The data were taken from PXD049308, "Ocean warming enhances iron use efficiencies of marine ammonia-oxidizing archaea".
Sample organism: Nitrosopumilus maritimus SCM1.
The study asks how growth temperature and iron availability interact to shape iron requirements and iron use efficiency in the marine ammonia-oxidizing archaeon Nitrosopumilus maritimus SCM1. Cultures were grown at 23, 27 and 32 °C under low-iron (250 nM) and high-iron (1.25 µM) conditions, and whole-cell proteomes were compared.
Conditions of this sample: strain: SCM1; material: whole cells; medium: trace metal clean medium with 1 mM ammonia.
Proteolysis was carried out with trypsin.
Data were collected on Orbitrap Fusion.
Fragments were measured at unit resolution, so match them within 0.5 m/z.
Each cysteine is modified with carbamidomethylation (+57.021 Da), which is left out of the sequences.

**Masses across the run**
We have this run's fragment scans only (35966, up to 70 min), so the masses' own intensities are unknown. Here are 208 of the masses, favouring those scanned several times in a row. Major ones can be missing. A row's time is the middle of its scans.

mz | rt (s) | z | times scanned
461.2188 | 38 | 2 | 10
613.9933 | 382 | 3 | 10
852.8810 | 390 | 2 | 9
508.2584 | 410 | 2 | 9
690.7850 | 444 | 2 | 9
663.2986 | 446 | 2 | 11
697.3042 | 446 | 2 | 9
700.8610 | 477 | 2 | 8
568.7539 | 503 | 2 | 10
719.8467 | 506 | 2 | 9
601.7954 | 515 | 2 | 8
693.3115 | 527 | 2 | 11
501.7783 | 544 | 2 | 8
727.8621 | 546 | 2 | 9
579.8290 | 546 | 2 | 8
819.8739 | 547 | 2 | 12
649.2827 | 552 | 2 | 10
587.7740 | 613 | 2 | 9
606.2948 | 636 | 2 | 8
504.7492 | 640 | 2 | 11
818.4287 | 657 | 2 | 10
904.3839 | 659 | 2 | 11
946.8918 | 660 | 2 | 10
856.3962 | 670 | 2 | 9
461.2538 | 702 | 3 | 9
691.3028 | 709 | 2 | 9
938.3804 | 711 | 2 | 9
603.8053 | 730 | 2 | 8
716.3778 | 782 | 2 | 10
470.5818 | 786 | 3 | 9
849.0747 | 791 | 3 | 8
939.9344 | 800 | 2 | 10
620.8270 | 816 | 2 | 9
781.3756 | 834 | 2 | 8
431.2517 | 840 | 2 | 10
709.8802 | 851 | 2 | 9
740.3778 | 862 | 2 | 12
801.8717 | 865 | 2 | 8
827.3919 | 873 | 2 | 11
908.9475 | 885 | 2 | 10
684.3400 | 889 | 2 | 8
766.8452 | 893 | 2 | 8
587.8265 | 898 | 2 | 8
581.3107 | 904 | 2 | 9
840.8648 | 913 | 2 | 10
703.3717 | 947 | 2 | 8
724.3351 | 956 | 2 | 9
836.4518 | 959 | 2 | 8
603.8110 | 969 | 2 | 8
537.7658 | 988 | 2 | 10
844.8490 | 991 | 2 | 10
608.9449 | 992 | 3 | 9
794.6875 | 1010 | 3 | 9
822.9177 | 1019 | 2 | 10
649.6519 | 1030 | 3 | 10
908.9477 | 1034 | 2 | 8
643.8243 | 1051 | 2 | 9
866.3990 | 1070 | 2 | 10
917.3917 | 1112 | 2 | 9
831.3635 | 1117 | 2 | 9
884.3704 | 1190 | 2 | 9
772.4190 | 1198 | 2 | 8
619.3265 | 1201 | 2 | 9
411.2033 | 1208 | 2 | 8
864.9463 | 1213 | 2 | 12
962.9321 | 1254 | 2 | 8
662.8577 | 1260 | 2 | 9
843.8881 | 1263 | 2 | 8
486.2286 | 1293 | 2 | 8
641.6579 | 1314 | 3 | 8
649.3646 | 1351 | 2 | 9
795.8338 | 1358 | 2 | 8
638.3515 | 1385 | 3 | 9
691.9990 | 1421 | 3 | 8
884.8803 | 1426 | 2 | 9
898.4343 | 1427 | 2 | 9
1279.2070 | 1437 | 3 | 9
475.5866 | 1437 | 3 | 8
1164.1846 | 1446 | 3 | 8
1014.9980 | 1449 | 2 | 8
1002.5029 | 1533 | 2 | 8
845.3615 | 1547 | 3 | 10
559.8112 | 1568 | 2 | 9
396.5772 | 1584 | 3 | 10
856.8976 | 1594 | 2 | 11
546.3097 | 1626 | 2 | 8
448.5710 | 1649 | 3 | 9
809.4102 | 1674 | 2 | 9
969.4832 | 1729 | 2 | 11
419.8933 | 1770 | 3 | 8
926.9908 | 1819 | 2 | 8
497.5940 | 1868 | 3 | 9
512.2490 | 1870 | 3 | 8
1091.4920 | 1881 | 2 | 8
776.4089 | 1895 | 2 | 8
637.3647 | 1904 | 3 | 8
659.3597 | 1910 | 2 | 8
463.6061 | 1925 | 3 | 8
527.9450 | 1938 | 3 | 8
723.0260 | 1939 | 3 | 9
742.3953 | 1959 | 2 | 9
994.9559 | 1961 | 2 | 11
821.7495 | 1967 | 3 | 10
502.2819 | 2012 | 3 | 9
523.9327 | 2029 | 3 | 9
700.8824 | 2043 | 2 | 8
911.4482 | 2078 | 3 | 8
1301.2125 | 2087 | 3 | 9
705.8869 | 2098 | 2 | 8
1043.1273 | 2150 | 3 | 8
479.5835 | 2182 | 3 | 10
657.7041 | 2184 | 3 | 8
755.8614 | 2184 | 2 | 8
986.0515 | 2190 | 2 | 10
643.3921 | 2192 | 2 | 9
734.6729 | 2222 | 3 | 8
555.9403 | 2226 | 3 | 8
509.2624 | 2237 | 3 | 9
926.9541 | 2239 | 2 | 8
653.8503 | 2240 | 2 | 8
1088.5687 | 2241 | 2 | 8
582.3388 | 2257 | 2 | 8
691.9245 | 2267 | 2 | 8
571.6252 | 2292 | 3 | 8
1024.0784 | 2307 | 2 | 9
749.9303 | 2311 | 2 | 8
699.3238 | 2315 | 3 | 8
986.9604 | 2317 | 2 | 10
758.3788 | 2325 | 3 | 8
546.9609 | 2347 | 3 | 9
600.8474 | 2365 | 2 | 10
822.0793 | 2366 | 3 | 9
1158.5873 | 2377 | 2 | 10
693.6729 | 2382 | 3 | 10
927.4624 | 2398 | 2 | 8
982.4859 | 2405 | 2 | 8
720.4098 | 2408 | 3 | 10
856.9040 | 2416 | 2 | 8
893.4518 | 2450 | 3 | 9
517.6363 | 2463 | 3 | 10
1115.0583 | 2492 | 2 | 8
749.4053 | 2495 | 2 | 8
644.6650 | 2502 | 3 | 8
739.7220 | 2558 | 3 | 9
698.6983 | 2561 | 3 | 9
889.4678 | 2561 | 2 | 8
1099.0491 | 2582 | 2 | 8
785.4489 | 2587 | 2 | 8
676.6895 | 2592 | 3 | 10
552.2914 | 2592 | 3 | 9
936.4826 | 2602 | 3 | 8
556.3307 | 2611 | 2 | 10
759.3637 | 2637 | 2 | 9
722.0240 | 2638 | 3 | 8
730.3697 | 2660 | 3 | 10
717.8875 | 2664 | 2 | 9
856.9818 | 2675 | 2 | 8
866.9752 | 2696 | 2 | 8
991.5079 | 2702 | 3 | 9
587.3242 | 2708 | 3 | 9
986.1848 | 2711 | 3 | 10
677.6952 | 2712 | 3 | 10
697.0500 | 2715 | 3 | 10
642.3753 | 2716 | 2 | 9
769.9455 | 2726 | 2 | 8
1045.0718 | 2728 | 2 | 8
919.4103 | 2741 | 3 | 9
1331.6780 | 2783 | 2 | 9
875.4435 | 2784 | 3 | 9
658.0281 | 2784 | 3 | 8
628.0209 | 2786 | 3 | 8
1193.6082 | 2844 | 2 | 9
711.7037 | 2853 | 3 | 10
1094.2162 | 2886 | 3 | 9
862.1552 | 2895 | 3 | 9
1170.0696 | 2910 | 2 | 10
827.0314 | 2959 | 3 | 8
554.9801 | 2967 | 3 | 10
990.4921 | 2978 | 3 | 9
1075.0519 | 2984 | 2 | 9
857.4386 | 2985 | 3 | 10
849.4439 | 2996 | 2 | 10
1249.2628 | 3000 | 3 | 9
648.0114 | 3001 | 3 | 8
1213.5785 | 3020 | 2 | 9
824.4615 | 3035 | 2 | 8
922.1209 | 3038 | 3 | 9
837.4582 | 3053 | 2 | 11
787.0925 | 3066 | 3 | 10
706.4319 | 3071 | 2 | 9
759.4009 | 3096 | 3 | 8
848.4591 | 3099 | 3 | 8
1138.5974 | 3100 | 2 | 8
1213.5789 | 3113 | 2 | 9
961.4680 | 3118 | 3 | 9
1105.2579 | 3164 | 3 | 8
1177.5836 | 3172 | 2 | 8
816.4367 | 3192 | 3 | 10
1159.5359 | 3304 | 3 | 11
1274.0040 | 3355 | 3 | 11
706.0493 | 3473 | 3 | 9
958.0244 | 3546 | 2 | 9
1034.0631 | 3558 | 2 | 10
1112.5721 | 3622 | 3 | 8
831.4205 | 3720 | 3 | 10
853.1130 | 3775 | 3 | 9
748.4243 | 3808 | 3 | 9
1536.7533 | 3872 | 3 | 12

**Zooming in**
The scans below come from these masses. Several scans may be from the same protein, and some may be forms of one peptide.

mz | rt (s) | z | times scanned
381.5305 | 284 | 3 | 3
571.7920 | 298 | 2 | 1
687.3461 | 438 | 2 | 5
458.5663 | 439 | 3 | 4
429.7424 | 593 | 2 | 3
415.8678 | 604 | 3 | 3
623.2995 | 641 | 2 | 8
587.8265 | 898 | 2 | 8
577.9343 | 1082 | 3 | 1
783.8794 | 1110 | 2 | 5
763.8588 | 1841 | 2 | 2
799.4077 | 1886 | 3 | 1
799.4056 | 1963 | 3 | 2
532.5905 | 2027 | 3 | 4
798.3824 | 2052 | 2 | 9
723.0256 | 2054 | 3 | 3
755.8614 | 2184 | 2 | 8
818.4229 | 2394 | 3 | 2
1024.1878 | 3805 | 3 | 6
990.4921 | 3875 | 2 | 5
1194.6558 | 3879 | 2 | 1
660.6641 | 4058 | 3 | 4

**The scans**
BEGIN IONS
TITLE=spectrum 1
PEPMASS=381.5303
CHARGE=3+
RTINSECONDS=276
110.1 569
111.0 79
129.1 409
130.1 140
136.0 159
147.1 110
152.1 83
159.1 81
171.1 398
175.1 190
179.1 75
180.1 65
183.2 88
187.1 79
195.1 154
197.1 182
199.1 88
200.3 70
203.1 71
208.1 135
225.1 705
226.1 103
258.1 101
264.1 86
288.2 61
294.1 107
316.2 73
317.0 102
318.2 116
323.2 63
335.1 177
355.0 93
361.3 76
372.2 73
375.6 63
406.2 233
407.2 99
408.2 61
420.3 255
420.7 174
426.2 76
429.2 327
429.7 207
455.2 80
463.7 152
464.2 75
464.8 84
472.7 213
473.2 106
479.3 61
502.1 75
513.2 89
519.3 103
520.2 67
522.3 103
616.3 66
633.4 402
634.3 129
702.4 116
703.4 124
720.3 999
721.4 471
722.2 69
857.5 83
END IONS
Matches:
  VVSHSNLACR | firm
Protein: Alcohol dehydrogenase zinc-binding domain protein (Nmar_1622, A9A640)
Peak annotations: imm. H 110.1, a2 171.1, y1 175.1, b2 199.1, y2 335.1, parent-H2O 3+ 375.6, y3 406.2, y7-H2O 2+ 420.3, y7 2+ 429.2, y8 2+ 472.7, y4 519.3, y9 2+ 522.3, y5-NH3 616.3, y5 633.4, y5 M+1 634.3, y6-H2O 702.4, y6-NH3 703.4, y6 720.3, y6 M+1 721.4, y7 857.5

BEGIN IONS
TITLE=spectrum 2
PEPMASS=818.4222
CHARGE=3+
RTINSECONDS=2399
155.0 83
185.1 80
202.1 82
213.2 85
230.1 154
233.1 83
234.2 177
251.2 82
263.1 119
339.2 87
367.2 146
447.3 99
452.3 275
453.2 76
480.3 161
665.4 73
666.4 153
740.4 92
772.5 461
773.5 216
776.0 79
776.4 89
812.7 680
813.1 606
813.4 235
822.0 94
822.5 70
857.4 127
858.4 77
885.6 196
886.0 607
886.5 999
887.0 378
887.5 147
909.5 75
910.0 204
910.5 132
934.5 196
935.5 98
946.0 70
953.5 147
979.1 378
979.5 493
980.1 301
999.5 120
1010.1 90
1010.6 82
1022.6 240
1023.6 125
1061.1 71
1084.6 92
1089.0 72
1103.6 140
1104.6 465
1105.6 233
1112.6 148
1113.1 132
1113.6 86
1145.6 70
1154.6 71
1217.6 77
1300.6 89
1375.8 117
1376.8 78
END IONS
Matches:
  QTGPLWGAYSEQIHLPEVNVSK | firm
Protein: Alcohol dehydrogenase zinc-binding domain protein (Nmar_1622, A9A640)
Peak annotations: a2 202.1, b2-NH3 213.2, b2 230.1, y2 234.2, b4-NH3 367.2, y4 447.3, b5-NH3 480.3, b6-H2O 665.4, b6-NH3 666.4, b7 or y13 2+ 740.4, y7 772.5, y7 M+1 773.5, parent-H2O 3+ 812.7, y14 2+ 822.0, y15 2+ 857.4, y8 885.6, y16 2+ 886.0, y17 2+ 979.1, y9 1022.6, y9 M+1 1023.6, b19 2+ 1061.1, y20-H2O 2+ 1103.6, y20 2+ 1112.6, b12-H2O 1300.6, y12-NH3 1375.8, y12-NH3 M+1 1376.8

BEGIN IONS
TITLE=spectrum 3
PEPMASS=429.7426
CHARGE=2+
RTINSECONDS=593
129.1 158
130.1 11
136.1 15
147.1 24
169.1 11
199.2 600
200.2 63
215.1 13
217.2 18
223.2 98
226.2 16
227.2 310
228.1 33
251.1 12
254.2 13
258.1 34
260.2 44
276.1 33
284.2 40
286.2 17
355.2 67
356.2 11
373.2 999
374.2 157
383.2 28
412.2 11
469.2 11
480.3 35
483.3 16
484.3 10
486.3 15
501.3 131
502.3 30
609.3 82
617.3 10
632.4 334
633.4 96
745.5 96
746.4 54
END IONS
Matches:
  IIMKPEGA | firm
Protein: Alcohol dehydrogenase zinc-binding domain protein (Nmar_1622, A9A640)
Peak annotations: y2-H2O 129.1, y2 147.1, a2 199.2, b2 227.2, y3-H2O 258.1, y3 276.1, y4-H2O 355.2, y4-H2O M+1 356.2, y4 373.2, y4 M+1 374.2, y5 501.3, y5 M+1 502.3, y6 632.4, y6 M+1 633.4, y7 745.5, y7 M+1 746.4

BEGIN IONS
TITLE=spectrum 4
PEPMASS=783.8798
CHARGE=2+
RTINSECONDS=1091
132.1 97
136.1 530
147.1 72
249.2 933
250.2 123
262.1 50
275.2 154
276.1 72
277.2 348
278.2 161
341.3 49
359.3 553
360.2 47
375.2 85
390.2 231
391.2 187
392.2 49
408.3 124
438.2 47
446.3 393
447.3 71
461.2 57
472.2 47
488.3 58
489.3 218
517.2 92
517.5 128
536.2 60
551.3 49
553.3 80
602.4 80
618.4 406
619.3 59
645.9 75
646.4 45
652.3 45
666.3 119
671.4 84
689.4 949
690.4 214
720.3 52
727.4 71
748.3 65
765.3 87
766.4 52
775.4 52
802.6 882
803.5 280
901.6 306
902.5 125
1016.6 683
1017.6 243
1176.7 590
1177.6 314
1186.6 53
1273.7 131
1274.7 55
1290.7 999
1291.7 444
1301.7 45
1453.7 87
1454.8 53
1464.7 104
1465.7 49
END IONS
Matches:
  LYNCDVIATASPDK | firm
Protein: Alcohol dehydrogenase zinc-binding domain protein (Nmar_1622, A9A640)
Peak annotations: imm. Y 136.1, y1 147.1, a2 249.2, y2 262.1, b2 277.2, y3-H2O 341.3, y3 359.3, y3 M+1 360.2, b3 391.2, b3 M+1 392.2, y4 446.3, y4 M+1 447.3, y5 517.5, b4 551.3, y6 618.4, y6 M+1 619.3, y12 2+ 645.9, b5 666.3, y7-H2O 671.4, y7 689.4, y7 M+1 690.4, y13 2+ 727.4, b6-NH3 748.3, b6 765.3, b6 M+1 766.4, y8 802.6, y8 M+1 803.5, y9 901.6, y9 M+1 902.5, y10 1016.6, y10 M+1 1017.6, y11 1176.7, y11 M+1 1177.6, y12-NH3 1273.7, y12-NH3 M+1 1274.7, y12 1290.7, y12 M+1 1291.7, y13 1453.7, y13 M+1 1454.8

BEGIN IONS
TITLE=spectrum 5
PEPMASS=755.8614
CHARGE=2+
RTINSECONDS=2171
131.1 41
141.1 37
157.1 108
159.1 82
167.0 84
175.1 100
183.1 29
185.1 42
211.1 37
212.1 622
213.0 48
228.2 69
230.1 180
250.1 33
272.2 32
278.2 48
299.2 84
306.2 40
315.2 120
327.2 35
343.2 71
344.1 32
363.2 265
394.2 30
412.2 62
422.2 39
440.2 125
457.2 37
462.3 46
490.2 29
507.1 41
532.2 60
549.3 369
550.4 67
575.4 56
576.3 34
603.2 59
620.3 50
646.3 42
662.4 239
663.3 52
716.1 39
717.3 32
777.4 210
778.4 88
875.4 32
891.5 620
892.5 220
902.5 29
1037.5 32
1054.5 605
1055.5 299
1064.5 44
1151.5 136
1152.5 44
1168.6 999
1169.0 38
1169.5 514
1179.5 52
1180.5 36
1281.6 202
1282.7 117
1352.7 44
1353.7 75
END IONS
Matches:
  ASALNYNDIWGMR | firm
Protein: Alcohol dehydrogenase zinc-binding domain protein (Nmar_1622, A9A640)
Peak annotations: a2 131.1, b2-H2O 141.1, y1-H2O 157.1, y1 175.1, b3-H2O 212.1, b3 230.1, y2 306.2, a4 315.2, b4 343.2, y3 363.2, b5-NH3 440.2, b5 457.2, y4-NH3 532.2, y4 549.3, y4 M+1 550.4, b6-NH3 603.2, b6 620.3, y5 662.4, y5 M+1 663.3, y6 777.4, y6 M+1 778.4, y7 891.5, y7 M+1 892.5, y8-NH3 1037.5, y8 1054.5, y8 M+1 1055.5, y9-NH3 1151.5, y9-NH3 M+1 1152.5, y9 1168.6, y10 1281.6, y10 M+1 1282.7, y11 1352.7

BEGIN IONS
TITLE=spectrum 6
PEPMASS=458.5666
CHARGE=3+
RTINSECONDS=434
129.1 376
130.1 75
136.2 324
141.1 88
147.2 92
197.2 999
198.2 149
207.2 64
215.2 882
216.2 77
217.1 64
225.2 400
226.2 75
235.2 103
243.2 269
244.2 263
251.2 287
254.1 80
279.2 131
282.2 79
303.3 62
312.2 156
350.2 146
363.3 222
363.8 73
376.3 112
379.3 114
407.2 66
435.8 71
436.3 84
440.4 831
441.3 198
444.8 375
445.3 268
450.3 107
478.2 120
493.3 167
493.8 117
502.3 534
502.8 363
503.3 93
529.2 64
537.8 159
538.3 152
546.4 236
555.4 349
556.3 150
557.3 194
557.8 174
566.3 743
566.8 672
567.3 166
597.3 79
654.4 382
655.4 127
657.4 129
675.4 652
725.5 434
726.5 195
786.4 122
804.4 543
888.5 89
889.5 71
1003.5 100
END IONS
Matches:
  ELGADYAVDHRK | firm
Protein: Alcohol dehydrogenase zinc-binding domain protein (Nmar_1622, A9A640)
Peak annotations: y1-H2O 129.1, imm. Y 136.2, y1 147.2, a2 215.2, b2-H2O 225.2, b2 243.2, b3-H2O 282.2, y2 303.3, y6 2+ 363.3, y7-H2O 2+ 435.8, y3 440.4, y3 M+1 441.3, y7 2+ 444.8, y8-H2O 2+ 493.3, y8 2+ 502.3, y9 2+ 537.8, y4 555.4, y4 M+1 556.3, y10-H2O 2+ 557.3, y10 2+ 566.3, y5 654.4, y5 M+1 655.4, y6 725.5, y6 M+1 726.5, y7 888.5, y8 1003.5

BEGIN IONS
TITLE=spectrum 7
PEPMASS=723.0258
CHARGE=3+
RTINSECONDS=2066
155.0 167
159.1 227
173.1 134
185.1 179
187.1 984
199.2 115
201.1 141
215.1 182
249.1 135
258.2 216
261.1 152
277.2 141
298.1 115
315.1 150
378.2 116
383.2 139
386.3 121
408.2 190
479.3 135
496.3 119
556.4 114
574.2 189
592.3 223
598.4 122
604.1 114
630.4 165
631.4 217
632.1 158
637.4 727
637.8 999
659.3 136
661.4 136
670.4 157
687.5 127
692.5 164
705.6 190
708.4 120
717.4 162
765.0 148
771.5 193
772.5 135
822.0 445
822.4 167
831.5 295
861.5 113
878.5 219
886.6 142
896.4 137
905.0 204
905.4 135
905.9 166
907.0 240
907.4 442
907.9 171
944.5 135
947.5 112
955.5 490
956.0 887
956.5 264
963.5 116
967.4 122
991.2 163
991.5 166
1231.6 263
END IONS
Matches:
  GEAPGIDLAFDHIGQTHFNK | firm
Protein: Alcohol dehydrogenase zinc-binding domain protein (Nmar_1622, A9A640)
Peak annotations: a2 159.1, b2 187.1, b3 258.2, y2 261.1, y3 408.2, y17 3+ 637.8, y18 3+ 661.4, parent-H2O 3+ 717.4, y14 2+ 822.0, y7 831.5, y15 2+ 878.5, y16 2+ 907.4, y8 944.5, y17 2+ 956.0, y18 2+ 991.2

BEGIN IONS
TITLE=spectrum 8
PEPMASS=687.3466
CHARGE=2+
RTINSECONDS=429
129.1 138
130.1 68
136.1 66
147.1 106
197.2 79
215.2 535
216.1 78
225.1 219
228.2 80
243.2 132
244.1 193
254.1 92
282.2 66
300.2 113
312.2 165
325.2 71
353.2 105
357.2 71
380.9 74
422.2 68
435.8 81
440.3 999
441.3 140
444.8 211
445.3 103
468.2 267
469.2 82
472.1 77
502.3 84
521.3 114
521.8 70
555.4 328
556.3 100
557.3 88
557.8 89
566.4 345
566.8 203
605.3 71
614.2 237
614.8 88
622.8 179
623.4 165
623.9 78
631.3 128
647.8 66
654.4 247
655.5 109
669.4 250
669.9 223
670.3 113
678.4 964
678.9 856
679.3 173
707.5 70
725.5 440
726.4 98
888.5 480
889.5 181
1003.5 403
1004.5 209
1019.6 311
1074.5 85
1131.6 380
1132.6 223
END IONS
Same neutral mass as scan 6, in a different charge state and at about the same time. The peaks in common include that scan's y4, y5, y6, y7, y7 2+, y8, y8 2+ and y10 2+.
Matches:
  ELGADYAVDHRK | firm
Protein: Alcohol dehydrogenase zinc-binding domain protein (Nmar_1622, A9A640)
Peak annotations: y1-H2O 129.1, imm. Y 136.1, y1 147.1, a2 215.2, b2-H2O 225.1, b2 243.2, b3-H2O 282.2, b3 300.2, b4-H2O 353.2, y3-H2O 422.2, y3 440.3, y3 M+1 441.3, y7 2+ 444.8, b5-H2O 468.2, b5-H2O M+1 469.2, y8 2+ 502.3, y4 555.4, y4 M+1 556.3, y10 2+ 566.4, y11 2+ 622.8, b6-H2O 631.3, y5 654.4, y5 M+1 655.5, parent-H2O 2+ 678.4, y6-H2O 707.5, y6 725.5, y6 M+1 726.4, y7 888.5, y7 M+1 889.5, y8 1003.5, y8 M+1 1004.5, y9 1074.5, y10 1131.6, y10 M+1 1132.6

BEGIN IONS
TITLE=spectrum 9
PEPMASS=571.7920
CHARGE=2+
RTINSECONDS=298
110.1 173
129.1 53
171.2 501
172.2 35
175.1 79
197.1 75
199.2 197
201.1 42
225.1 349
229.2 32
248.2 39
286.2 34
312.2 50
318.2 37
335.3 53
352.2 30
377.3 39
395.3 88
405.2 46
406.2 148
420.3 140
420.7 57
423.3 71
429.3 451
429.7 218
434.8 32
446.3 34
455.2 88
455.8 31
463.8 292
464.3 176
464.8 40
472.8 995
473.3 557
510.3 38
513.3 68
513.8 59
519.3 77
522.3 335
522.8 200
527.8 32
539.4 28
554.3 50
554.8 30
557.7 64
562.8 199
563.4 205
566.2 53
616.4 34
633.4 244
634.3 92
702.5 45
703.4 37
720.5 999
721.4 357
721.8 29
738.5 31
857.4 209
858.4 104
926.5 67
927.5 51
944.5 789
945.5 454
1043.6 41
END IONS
Same neutral mass as scan 1, in a different charge state and at about the same time. Shared peaks include that scan's y3, y4, y5, y6, y7, y7 2+, y8 2+ and y9 2+.
Matches:
  VVSHSNLACR | firm
Protein: Alcohol dehydrogenase zinc-binding domain protein (Nmar_1622, A9A640)
Peak annotations: imm. H 110.1, a2 171.2, y1 175.1, b2 199.2, b3 286.2, y2-NH3 318.2, y2 335.3, a4 395.3, b4-H2O 405.2, y3 406.2, y7-H2O 2+ 420.3, b4 423.3, y7 2+ 429.3, y8-H2O 2+ 463.8, y8 2+ 472.8, b5 510.3, y4 519.3, y9 2+ 522.3, parent-H2O 2+ 562.8, y5-NH3 616.4, y5 633.4, y5 M+1 634.3, y6-H2O 702.5, y6 720.5, y6 M+1 721.4, y7 857.4, y7 M+1 858.4, y8-H2O 926.5, y8 944.5, y8 M+1 945.5, y9 1043.6

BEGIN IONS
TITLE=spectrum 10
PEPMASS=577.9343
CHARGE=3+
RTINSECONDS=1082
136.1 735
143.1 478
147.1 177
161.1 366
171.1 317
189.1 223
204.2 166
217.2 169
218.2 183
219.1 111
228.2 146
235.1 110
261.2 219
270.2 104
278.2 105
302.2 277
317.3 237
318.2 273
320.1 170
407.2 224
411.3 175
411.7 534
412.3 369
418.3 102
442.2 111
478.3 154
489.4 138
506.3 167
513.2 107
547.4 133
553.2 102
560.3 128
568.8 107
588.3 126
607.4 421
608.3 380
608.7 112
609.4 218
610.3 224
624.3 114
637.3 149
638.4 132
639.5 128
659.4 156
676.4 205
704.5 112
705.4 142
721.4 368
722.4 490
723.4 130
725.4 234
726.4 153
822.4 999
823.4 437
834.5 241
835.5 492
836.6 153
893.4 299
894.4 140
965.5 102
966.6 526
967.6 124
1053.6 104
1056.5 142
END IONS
Matches:
  AVVYNEYAPDDNYAK | firm
Protein: Alcohol dehydrogenase zinc-binding domain protein (Nmar_1622, A9A640)
Peak annotations: imm. Y 136.1, a2 143.1, y1 147.1, b2 171.1, y2 218.2, b3 270.2, y7 2+ 411.7, y4-NH3 478.3, b5 547.4, y5 610.3, b6 676.4, y6 725.4, y7 822.4, y7 M+1 823.4, y8 893.4, y8 M+1 894.4, y9 1056.5

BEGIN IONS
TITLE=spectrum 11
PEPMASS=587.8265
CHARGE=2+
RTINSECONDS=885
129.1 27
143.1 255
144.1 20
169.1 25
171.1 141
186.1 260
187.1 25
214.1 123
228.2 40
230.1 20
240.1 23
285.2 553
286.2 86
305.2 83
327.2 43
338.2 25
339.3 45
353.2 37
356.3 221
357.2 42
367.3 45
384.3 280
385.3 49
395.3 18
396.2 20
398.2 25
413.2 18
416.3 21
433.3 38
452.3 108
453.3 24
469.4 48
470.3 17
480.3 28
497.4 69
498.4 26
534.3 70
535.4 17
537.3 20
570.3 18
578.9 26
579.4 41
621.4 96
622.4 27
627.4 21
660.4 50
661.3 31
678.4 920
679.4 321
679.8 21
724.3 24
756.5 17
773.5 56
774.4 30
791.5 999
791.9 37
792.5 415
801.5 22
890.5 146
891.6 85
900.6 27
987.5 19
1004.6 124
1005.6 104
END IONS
Matches:
  GINVLGSTQGTK | firm
Protein: Alcohol dehydrogenase zinc-binding domain protein (Nmar_1622, A9A640)
Peak annotations: y1-H2O 129.1, a2 143.1, b2 171.1, b3 285.2, y3 305.2, a4 356.3, b4-NH3 367.3, b4 384.3, b4 M+1 385.3, y4-NH3 416.3, y4 433.3, a5 469.4, b5-NH3 480.3, b5 497.4, b5 M+1 498.4, y5 534.3, y5 M+1 535.4, parent-H2O 2+ 578.9, y6 621.4, y6 M+1 622.4, y7-H2O 660.4, y7 678.4, y7 M+1 679.4, y8-H2O 773.5, y8 791.5, y9 890.5, y9 M+1 891.6, y10 1004.6

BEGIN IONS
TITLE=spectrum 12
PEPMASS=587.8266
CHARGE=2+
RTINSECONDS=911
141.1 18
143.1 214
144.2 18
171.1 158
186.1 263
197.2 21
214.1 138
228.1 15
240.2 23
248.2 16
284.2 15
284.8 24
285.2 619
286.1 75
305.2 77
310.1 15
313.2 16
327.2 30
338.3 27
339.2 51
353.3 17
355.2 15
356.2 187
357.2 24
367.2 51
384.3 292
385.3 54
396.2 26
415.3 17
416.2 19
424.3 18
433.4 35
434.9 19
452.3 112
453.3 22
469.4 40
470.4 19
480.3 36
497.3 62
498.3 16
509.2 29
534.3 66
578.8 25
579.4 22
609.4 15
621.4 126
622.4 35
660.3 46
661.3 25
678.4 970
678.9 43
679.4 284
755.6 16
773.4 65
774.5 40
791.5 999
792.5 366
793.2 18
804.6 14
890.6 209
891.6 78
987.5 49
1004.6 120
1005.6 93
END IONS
The same precursor as scan 11 and at about the same time. The peaks in common include that scan's y3, y4, y5, y6, y7, y8, y9 and y10.
Matches:
  GINVLGSTQGTK | firm
Protein: Alcohol dehydrogenase zinc-binding domain protein (Nmar_1622, A9A640)
Peak annotations: a2 143.1, b2 171.1, y2 248.2, b3 285.2, y3 305.2, a4 356.2, b4-NH3 367.2, b4 384.3, b4 M+1 385.3, y8 2+ 396.2, y4 433.4, a5 469.4, b5-NH3 480.3, b5 497.3, b5 M+1 498.3, y5 534.3, parent-H2O 2+ 578.8, y6 621.4, y6 M+1 622.4, y7-H2O 660.3, y7 678.4, y8-H2O 773.4, y8 791.5, y8 M+1 792.5, y9 890.6, y9 M+1 891.6, y10-NH3 987.5, y10 1004.6, y10 M+1 1005.6

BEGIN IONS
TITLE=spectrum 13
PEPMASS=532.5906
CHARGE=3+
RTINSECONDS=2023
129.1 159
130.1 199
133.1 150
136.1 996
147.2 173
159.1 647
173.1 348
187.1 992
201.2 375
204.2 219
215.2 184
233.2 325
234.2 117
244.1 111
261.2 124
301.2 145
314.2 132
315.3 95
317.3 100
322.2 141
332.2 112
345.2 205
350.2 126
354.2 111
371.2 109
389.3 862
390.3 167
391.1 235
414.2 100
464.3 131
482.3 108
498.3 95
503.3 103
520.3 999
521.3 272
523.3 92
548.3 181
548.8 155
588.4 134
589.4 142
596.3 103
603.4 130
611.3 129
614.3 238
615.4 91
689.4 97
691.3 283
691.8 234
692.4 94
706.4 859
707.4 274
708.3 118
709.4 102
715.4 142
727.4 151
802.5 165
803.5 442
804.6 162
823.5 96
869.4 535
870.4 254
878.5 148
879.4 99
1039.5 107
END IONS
Matches:
  AELDQGLYWMGQGK | firm
Protein: Alcohol dehydrogenase zinc-binding domain protein (Nmar_1622, A9A640)
Peak annotations: y1-H2O 129.1, y1-NH3 130.1, imm. Y 136.1, y1 147.2, imm. W 159.1, a2 173.1, y2-NH3 187.1, b2 201.2, y2 204.2, b3 314.2, y3 332.2, y4-H2O 371.2, y4 389.3, y4 M+1 390.3, y5-NH3 503.3, y5 520.3, y5 M+1 521.3, b6-H2O 596.3, b6 614.3, b6 M+1 615.4, y12-H2O 2+ or y6-NH3 689.4, y6 706.4, y6 M+1 707.4, b7 727.4, y7 869.4, y7 M+1 870.4, y9 1039.5

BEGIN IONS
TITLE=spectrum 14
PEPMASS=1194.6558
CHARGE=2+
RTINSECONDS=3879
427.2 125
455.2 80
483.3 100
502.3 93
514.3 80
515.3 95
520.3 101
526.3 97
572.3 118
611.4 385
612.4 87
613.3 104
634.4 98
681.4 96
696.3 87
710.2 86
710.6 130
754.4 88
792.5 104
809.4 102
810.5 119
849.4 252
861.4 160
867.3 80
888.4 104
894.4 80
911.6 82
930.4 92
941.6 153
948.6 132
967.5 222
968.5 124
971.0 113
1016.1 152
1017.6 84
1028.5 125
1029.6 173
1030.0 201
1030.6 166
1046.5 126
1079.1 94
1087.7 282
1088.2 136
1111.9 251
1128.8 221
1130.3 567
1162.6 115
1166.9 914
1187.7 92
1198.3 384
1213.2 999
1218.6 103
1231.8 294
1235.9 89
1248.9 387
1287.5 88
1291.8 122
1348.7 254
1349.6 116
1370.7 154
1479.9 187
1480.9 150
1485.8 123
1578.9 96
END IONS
Matches:
  ITPGQTVLVMGGGSGVGSFAIQIAK | good
Protein: Alcohol dehydrogenase zinc-binding domain protein (Nmar_1622, A9A640)
Peak annotations: y5 572.3, b8-H2O 792.5, b8 810.5, y23 2+ 1087.7, y14 1291.8, y15 1348.7, y15 M+1 1349.6, y16 1479.9, y16 M+1 1480.9, y17 1578.9

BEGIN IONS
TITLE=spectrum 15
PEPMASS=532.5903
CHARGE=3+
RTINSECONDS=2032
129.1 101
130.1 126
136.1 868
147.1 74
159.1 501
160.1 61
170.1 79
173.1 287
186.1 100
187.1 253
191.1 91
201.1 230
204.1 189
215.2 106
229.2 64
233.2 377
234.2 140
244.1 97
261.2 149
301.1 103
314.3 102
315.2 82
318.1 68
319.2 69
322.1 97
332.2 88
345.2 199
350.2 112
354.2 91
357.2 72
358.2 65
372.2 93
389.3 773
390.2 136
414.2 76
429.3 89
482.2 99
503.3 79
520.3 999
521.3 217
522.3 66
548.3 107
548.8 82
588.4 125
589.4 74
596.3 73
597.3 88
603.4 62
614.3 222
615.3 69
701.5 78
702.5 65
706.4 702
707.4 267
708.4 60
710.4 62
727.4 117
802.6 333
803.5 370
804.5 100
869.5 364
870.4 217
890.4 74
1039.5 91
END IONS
The same precursor as scan 13 and at about the same time. Recurring here: that scan's y1, y2, y3, y4, y5, y6, y7 and y9.
Matches:
  AELDQGLYWMGQGK | firm
Protein: Alcohol dehydrogenase zinc-binding domain protein (Nmar_1622, A9A640)
Peak annotations: y1-H2O 129.1, y1-NH3 130.1, imm. Y 136.1, y1 147.1, imm. W 159.1, a2 173.1, y2-H2O 186.1, y2-NH3 187.1, b2 201.1, y2 204.1, b4 2+ 215.2, b3 314.3, y3 332.2, y4-NH3 372.2, y4 389.3, y4 M+1 390.2, b4 429.3, y5-NH3 503.3, y5 520.3, y5 M+1 521.3, b6-H2O 596.3, b6-NH3 597.3, b6 614.3, b6 M+1 615.3, y6 706.4, y6 M+1 707.4, b7-NH3 710.4, b7 727.4, y7 869.5, y7 M+1 870.4, b8 890.4, y9 1039.5

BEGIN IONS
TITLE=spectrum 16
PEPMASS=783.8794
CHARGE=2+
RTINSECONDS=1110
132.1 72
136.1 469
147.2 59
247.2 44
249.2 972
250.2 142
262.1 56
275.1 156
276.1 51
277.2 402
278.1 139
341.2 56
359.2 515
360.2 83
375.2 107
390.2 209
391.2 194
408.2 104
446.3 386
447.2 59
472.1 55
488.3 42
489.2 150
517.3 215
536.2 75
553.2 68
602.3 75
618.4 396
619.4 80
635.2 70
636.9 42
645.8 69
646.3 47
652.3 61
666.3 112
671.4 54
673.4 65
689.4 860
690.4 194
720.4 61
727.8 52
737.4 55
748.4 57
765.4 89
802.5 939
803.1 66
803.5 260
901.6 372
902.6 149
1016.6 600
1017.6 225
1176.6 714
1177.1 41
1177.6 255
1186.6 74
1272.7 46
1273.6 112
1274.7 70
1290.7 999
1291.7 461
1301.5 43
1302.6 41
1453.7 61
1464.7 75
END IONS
The same precursor as scan 4 and at about the same time. Shared peaks include scan 4's y7, y8, y9, y10, y11, y12, y12 2+ and y13.
Matches:
  LYNCDVIATASPDK | firm
Protein: Alcohol dehydrogenase zinc-binding domain protein (Nmar_1622, A9A640)
Peak annotations: imm. Y 136.1, y1 147.2, a2 249.2, y2 262.1, b2 277.2, y3-H2O 341.2, y3 359.2, y3 M+1 360.2, y4 446.3, y4 M+1 447.2, y5 517.3, y6 618.4, y6 M+1 619.4, y12-H2O 2+ 636.9, y12 2+ 645.8, b5 666.3, y7-H2O 671.4, y7 689.4, y7 M+1 690.4, a6 737.4, b6-NH3 748.4, b6 765.4, y8 802.5, y9 901.6, y9 M+1 902.6, y10 1016.6, y10 M+1 1017.6, y11 1176.6, y12-H2O 1272.7, y12-NH3 1273.6, y12-NH3 M+1 1274.7, y12 1290.7, y12 M+1 1291.7, y13 1453.7

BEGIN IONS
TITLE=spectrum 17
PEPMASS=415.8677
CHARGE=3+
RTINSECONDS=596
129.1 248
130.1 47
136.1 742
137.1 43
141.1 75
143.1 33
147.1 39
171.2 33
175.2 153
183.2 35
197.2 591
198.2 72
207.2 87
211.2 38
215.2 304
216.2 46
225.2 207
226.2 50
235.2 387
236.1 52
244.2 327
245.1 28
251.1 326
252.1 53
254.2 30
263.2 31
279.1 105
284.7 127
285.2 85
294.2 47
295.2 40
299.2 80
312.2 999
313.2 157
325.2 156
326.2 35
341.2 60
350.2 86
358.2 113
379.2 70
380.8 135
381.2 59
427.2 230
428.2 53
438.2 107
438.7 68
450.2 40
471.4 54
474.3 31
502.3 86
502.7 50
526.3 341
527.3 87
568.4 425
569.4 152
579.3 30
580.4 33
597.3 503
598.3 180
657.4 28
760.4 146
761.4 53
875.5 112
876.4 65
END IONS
Against scan 6, the neutral mass is about 128.10 Da lighter. Shifted by that mass: scan 6's y2 to 175.2 (y1 here), y3 to 312.2 (y2 here), y4 to 427.2 (y3 here), y5 to 526.3 (y4 here), y6 to 597.3 (y5 here).
Matches:
  ELGADYAVDHR | firm
Protein: Alcohol dehydrogenase zinc-binding domain protein (Nmar_1622, A9A640)
Peak annotations: imm. Y 136.1, y1 175.2, a2 215.2, b2-H2O 225.2, y2-H2O 294.2, y5 2+ 299.2, y2 312.2, b6 2+ 325.2, y6 2+ 380.8, y3 427.2, y3 M+1 428.2, y7 2+ 438.2, y9 2+ 502.3, y4 526.3, y4 M+1 527.3, y5-H2O 579.3, y5-NH3 580.4, y5 597.3, y5 M+1 598.3, y6 760.4, y6 M+1 761.4, y7 875.5, y7 M+1 876.4

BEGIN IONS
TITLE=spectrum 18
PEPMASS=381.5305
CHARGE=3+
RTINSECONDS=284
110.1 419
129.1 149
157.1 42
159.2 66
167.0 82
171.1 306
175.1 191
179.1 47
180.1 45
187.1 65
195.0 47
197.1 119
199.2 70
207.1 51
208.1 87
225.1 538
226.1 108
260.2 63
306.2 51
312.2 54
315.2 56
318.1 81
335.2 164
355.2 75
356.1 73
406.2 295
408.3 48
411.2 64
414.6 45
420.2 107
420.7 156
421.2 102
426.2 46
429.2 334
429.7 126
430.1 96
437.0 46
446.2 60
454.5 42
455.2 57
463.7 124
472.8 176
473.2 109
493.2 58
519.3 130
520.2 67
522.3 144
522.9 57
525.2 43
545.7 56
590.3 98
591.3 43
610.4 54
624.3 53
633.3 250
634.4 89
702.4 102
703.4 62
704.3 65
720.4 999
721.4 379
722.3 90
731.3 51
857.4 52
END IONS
Same neutral mass as scan 9, at another charge and at about the same time. Shared peaks include scan 9's y3, y4, y5, y6, y7, y7 2+, y8 2+ and y9 2+.
Matches:
  VVSHSNLACR | firm
Protein: Alcohol dehydrogenase zinc-binding domain protein (Nmar_1622, A9A640)
Peak annotations: imm. H 110.1, a2 171.1, y1 175.1, b2 199.2, y4 2+ 260.2, y2-NH3 318.1, y2 335.2, y3 406.2, y7-H2O 2+ 420.2, y7 2+ 429.2, y8-H2O 2+ 463.7, y8 2+ 472.8, y4 519.3, y9 2+ 522.3, b6 624.3, y5 633.3, y5 M+1 634.4, y6 720.4, y6 M+1 721.4, y7 857.4

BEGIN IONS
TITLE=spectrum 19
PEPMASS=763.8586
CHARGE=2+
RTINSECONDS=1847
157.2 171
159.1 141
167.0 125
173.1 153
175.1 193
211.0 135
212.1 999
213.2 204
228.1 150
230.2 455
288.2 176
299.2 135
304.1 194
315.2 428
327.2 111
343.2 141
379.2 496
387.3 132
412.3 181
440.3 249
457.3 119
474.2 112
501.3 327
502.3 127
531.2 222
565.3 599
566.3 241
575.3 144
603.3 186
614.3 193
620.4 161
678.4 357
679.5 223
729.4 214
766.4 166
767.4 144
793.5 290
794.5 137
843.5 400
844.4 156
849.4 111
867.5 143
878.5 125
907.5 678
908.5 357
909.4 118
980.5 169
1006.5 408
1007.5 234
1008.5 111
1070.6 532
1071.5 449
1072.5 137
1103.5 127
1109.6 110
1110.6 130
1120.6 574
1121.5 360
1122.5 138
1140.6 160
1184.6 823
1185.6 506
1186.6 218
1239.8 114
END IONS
Against scan 5, the neutral mass is about 15.99 Da heavier. Recurring here: scan 5's b3, b4, b5, b6 and y1. Shifted by that mass: that scan's y3 to 379.2, y4 to 565.3, y5 to 678.4, y6 to 793.5, y7 to 907.5.
Matches:
  ASALNYNDIWGM[+15.9949]R | firm
Protein: Alcohol dehydrogenase zinc-binding domain protein (Nmar_1622, A9A640)
Peak annotations: y1-H2O 157.2, y1 175.1, b3-H2O 212.1, b3 230.2, y2-H2O 304.1, b4 343.2, y3 379.2, b5-NH3 440.3, b5 457.3, y4 565.3, y4 M+1 566.3, b6-NH3 603.3, b6 620.4, y5 678.4, y6 793.5, y6 M+1 794.5, b8 849.4, y7 907.5, y7 M+1 908.5, y8 1070.6, y8 M+1 1071.5, y9 1184.6, y9 M+1 1185.6

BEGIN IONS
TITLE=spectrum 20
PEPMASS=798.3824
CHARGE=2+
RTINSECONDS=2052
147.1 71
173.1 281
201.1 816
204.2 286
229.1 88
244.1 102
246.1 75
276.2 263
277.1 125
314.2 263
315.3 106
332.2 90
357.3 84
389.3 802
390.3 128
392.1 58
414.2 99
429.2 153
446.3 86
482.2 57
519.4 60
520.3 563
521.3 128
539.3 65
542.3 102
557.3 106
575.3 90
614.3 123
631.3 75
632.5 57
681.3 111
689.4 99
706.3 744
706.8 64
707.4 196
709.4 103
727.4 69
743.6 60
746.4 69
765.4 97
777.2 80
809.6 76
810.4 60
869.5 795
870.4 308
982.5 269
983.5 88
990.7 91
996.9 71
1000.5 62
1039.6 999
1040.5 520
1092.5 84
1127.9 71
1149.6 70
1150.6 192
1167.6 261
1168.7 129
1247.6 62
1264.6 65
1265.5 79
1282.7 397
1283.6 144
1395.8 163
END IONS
Same neutral mass as scan 13, at another charge and at about the same time. Recurring here: that scan's y1, y2, y3, y4, y5, y6, y7 and y9.
Matches:
  AELDQGLYWMGQGK | firm
Protein: Alcohol dehydrogenase zinc-binding domain protein (Nmar_1622, A9A640)
Peak annotations: y1 147.1, a2 173.1, b2 201.1, y2 204.2, b3 314.2, y3 332.2, y4 389.3, y4 M+1 390.3, b4 429.2, y5 520.3, y5 M+1 521.3, b5-H2O 539.3, b5 557.3, b6 614.3, y6-NH3 or y12-H2O 2+ 689.4, y6 706.3, b7-H2O 709.4, b7 727.4, y7 869.5, y7 M+1 870.4, y8 982.5, y8 M+1 983.5, y9 1039.6, y9 M+1 1040.5, y10-H2O 1149.6, y10-NH3 1150.6, y10 1167.6, y10 M+1 1168.7, b11-NH3 1247.6, y11-NH3 1265.5, y11 1282.7, y11 M+1 1283.6, y12 1395.8

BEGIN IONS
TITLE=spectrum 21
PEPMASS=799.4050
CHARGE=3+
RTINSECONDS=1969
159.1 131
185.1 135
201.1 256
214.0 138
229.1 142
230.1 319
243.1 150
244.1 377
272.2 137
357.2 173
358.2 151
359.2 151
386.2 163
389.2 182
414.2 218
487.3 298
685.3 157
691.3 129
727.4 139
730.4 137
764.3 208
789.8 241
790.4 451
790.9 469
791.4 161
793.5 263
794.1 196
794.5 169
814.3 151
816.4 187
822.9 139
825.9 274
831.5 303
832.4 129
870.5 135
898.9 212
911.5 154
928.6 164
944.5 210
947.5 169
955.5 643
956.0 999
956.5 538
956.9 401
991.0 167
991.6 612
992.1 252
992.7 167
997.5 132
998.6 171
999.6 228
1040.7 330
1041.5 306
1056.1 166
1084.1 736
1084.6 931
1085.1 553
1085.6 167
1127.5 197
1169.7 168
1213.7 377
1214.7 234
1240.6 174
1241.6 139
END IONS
Relative to scan 7, the neutral mass is about 229.14 Da heavier. Recurring here: that scan's y7, y8, y17 2+ and y18 2+. Shifted by that mass: that scan's b3 to 487.3 (b5 here).
Matches:
  TKGEAPGIDLAFDHIGQTHFNK | good
Protein: Alcohol dehydrogenase zinc-binding domain protein (Nmar_1622, A9A640)
Peak annotations: b2 230.1, y2-H2O 243.1, b5 2+ or y2-NH3 244.1, b5 487.3, y13 2+ 764.3, parent-H2O 3+ 793.5, y7-NH3 814.3, y7 831.5, y7 M+1 832.4, y8 944.5, y17 2+ 955.5, y18 2+ 991.0, y20 2+ 1084.1

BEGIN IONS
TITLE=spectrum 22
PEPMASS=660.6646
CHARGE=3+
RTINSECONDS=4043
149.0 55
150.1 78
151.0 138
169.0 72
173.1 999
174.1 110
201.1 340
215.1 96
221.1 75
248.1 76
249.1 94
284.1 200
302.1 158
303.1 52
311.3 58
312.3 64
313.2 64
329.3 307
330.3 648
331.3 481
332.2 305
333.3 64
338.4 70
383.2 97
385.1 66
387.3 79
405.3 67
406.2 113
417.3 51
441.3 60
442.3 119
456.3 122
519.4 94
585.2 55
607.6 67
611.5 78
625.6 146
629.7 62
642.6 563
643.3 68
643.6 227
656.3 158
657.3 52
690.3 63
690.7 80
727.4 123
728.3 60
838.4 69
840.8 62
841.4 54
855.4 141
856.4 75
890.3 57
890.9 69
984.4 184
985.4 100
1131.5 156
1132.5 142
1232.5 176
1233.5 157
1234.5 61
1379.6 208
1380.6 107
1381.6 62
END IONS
Matches:
  SIVDSVFTFEQAAEAHTK | firm
Protein: Alcohol dehydrogenase zinc-binding domain protein (Nmar_1622, A9A640)
Peak annotations: a2 173.1, b2 201.1, y2 248.1, y3 385.1, y4 456.3, y5 585.2, y6 656.3, y6 M+1 657.3, y12 2+ 690.7, y7 727.4, y7 M+1 728.3, y8-NH3 838.4, y15 2+ 840.8, y8 855.4, y8 M+1 856.4, y16 2+ 890.9, y9 984.4, y9 M+1 985.4, y10 1131.5, y10 M+1 1132.5, y11 1232.5, y11 M+1 1233.5, y12 1379.6, y12 M+1 1380.6

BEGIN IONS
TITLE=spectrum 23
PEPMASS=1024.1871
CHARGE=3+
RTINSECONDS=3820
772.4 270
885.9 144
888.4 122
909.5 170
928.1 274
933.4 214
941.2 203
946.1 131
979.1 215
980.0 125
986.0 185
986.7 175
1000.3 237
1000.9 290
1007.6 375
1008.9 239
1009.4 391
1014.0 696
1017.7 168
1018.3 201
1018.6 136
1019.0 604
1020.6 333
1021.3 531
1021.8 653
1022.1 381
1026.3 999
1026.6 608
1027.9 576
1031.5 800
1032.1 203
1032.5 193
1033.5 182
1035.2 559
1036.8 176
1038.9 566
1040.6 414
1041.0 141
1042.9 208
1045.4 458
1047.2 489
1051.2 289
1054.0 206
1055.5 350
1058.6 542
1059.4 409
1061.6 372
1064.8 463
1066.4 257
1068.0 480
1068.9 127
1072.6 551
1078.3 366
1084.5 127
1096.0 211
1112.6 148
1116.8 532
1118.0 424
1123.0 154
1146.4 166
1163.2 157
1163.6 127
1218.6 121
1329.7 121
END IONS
Relative to scan 2, the neutral mass is about 617.29 Da heavier. The peaks in common include scan 2's y7, y16 2+, y17 2+ and y20 2+.
Matches:
  QVWGFQTGPLWGAYSEQIHLPEVNVSK | good
Protein: Alcohol dehydrogenase zinc-binding domain protein (Nmar_1622, A9A640)
Peak annotations: y7 772.4, y16 2+ 885.9, y17 2+ 979.1, parent-H2O 3+ 1018.3, y19 2+ or b19-H2O 2+ 1084.5, y20 2+ 1112.6, y21 2+ 1163.2

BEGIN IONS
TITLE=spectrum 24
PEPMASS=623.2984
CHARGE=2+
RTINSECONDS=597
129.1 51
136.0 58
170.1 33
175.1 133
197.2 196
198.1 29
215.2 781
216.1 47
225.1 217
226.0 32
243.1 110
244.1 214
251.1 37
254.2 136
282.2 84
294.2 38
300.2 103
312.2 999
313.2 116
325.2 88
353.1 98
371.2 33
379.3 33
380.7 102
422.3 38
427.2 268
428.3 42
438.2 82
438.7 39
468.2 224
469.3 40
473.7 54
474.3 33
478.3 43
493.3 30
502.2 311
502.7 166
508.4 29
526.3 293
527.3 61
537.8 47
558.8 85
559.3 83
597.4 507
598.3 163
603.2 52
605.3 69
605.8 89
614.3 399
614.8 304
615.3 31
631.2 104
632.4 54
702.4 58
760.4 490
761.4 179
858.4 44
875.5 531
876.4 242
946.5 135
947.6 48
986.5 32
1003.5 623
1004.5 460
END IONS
The same neutral mass as scan 17, in a different charge state and at about the same time. Recurring here: that scan's y3, y4, y5, y6, y6 2+, y7, y7 2+ and y9 2+.
Matches:
  ELGADYAVDHR | firm
Protein: Alcohol dehydrogenase zinc-binding domain protein (Nmar_1622, A9A640)
Peak annotations: imm. Y 136.0, y1 175.1, a2 215.2, b2-H2O 225.1, b2 243.1, b3-H2O 282.2, y2-H2O 294.2, b3 300.2, y2 312.2, b4-H2O 353.1, b4 371.2, y6 2+ 380.7, y3 427.2, y3 M+1 428.3, y7 2+ 438.2, b5-H2O 468.2, y8 2+ 473.7, y9-H2O 2+ 493.3, y9 2+ 502.2, y4-H2O 508.4, y4 526.3, y4 M+1 527.3, y10 2+ 558.8, y5 597.4, y5 M+1 598.3, parent-H2O 2+ 614.3, b6-H2O 631.2, b6-H2O M+1 632.4, b7-H2O 702.4, y6 760.4, y6 M+1 761.4, y7-NH3 858.4, y7 875.5, y7 M+1 876.4, y8 946.5, y8 M+1 947.6, y9-NH3 986.5, y9 1003.5, y9 M+1 1004.5

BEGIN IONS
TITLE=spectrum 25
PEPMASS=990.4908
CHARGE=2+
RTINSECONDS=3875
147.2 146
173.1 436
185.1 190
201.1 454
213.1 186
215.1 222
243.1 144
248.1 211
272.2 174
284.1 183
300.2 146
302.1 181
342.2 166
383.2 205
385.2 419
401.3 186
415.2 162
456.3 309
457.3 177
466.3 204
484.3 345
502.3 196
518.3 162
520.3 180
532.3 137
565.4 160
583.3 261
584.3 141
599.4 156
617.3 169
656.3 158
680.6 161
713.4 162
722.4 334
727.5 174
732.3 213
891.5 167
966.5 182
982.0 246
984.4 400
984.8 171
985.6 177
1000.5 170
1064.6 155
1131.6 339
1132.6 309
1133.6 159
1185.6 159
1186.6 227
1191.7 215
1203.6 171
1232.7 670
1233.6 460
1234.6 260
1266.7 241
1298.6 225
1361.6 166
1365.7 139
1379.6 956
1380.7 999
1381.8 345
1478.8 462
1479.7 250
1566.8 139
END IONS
The same neutral mass as scan 22, in a different charge state, but 3 min earlier. Shared peaks include scan 22's y3, y4, y6, y7, y9, y10, y11 and y12.
Matches:
  SIVDSVFTFEQAAEAHTK | firm
Protein: Alcohol dehydrogenase zinc-binding domain protein (Nmar_1622, A9A640)
Peak annotations: y1 147.2, a2 173.1, b2 201.1, y2 248.1, a3 272.2, b3 300.2, y3 385.2, b4 415.2, y4 456.3, b5-H2O 484.3, b5 502.3, b6-H2O 583.3, y6 656.3, y7 727.5, y9-H2O 966.5, y9 984.4, y10 1131.6, y11 1232.7, y11 M+1 1233.6, y12-H2O 1361.6, y12 1379.6, y12 M+1 1380.7, y13 1478.8, y13 M+1 1479.7

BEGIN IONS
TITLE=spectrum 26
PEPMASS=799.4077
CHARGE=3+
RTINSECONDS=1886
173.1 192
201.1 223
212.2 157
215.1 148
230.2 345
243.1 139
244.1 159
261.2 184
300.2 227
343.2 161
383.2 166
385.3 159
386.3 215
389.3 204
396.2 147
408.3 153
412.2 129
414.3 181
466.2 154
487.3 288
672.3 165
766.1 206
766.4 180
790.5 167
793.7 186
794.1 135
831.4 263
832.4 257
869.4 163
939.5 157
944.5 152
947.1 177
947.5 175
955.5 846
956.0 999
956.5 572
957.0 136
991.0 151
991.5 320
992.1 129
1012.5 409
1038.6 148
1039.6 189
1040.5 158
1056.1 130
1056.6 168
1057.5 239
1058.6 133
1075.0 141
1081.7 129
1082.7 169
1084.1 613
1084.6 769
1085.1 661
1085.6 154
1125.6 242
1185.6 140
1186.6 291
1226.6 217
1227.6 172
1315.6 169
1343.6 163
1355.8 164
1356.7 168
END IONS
The same precursor as scan 21. The peaks in common include scan 21's b2, b5, y7, y8, y17 2+, y18 2+ and y20 2+.
Matches:
  TKGEAPGIDLAFDHIGQTHFNK | firm
Protein: Alcohol dehydrogenase zinc-binding domain protein (Nmar_1622, A9A640)
Peak annotations: b2-H2O 212.2, b2 230.2, y2-H2O 243.1, b5 2+ or y2-NH3 244.1, y2 261.2, y3 408.3, b5 487.3, y11 2+ 672.3, y21 3+ 766.1, parent-H2O 3+ 793.7, y7 831.4, b9 869.4, y8 944.5, y17 2+ 955.5, y18 2+ 991.0, y9 1081.7, y20 2+ 1084.1, b21 2+ 1125.6, b13 1315.6, y11 1343.6

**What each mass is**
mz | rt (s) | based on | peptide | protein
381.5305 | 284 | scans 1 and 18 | VVSHSNLACR | Alcohol dehydrogenase zinc-binding domain protein (A9A640)
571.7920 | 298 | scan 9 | VVSHSNLACR | Alcohol dehydrogenase zinc-binding domain protein (A9A640)
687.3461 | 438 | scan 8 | ELGADYAVDHRK | Alcohol dehydrogenase zinc-binding domain protein (A9A640)
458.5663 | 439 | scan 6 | ELGADYAVDHRK | Alcohol dehydrogenase zinc-binding domain protein (A9A640)
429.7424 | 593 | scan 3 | IIMKPEGA | Alcohol dehydrogenase zinc-binding domain protein (A9A640)
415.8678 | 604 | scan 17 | ELGADYAVDHR | Alcohol dehydrogenase zinc-binding domain protein (A9A640)
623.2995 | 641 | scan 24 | ELGADYAVDHR | Alcohol dehydrogenase zinc-binding domain protein (A9A640)
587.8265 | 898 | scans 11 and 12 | GINVLGSTQGTK | Alcohol dehydrogenase zinc-binding domain protein (A9A640)
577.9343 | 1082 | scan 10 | AVVYNEYAPDDNYAK | Alcohol dehydrogenase zinc-binding domain protein (A9A640)
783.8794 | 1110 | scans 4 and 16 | LYNCDVIATASPDK | Alcohol dehydrogenase zinc-binding domain protein (A9A640)
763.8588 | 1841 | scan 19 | ASALNYNDIWGM[+15.9949]R | Alcohol dehydrogenase zinc-binding domain protein (A9A640)
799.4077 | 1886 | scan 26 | TKGEAPGIDLAFDHIGQTHFNK | Alcohol dehydrogenase zinc-binding domain protein (A9A640)
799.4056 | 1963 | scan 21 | TKGEAPGIDLAFDHIGQTHFNK | Alcohol dehydrogenase zinc-binding domain protein (A9A640)
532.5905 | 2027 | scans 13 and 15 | AELDQGLYWMGQGK | Alcohol dehydrogenase zinc-binding domain protein (A9A640)
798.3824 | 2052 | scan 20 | AELDQGLYWMGQGK | Alcohol dehydrogenase zinc-binding domain protein (A9A640)
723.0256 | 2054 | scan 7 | GEAPGIDLAFDHIGQTHFNK | Alcohol dehydrogenase zinc-binding domain protein (A9A640)
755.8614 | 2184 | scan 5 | ASALNYNDIWGMR | Alcohol dehydrogenase zinc-binding domain protein (A9A640)
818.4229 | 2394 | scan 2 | QTGPLWGAYSEQIHLPEVNVSK | Alcohol dehydrogenase zinc-binding domain protein (A9A640)
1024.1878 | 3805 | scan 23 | QVWGFQTGPLWGAYSEQIHLPEVNVSK | Alcohol dehydrogenase zinc-binding domain protein (A9A640)
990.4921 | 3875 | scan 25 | SIVDSVFTFEQAAEAHTK | Alcohol dehydrogenase zinc-binding domain protein (A9A640)
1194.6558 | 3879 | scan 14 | ITPGQTVLVMGGGSGVGSFAIQIAK | Alcohol dehydrogenase zinc-binding domain protein (A9A640)
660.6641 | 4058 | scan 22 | SIVDSVFTFEQAAEAHTK | Alcohol dehydrogenase zinc-binding domain protein (A9A640)

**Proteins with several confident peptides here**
- Scans 1, 2, 3, 4, 5, 6, 7, 8, 9, 10, 11, 12, 13, 14, 15, 16, 17, 18, 19, 20, 21, 22, 23, 24, 25 and 26: 15 peptides of Alcohol dehydrogenase zinc-binding domain protein (Nmar_1622, A9A640). These scans cover residues 3-17, 40-52, 88-97, 114-140, 170-208, 214-225, 242-263, 296-321, 324-341 and 351-358 of its 358 residues.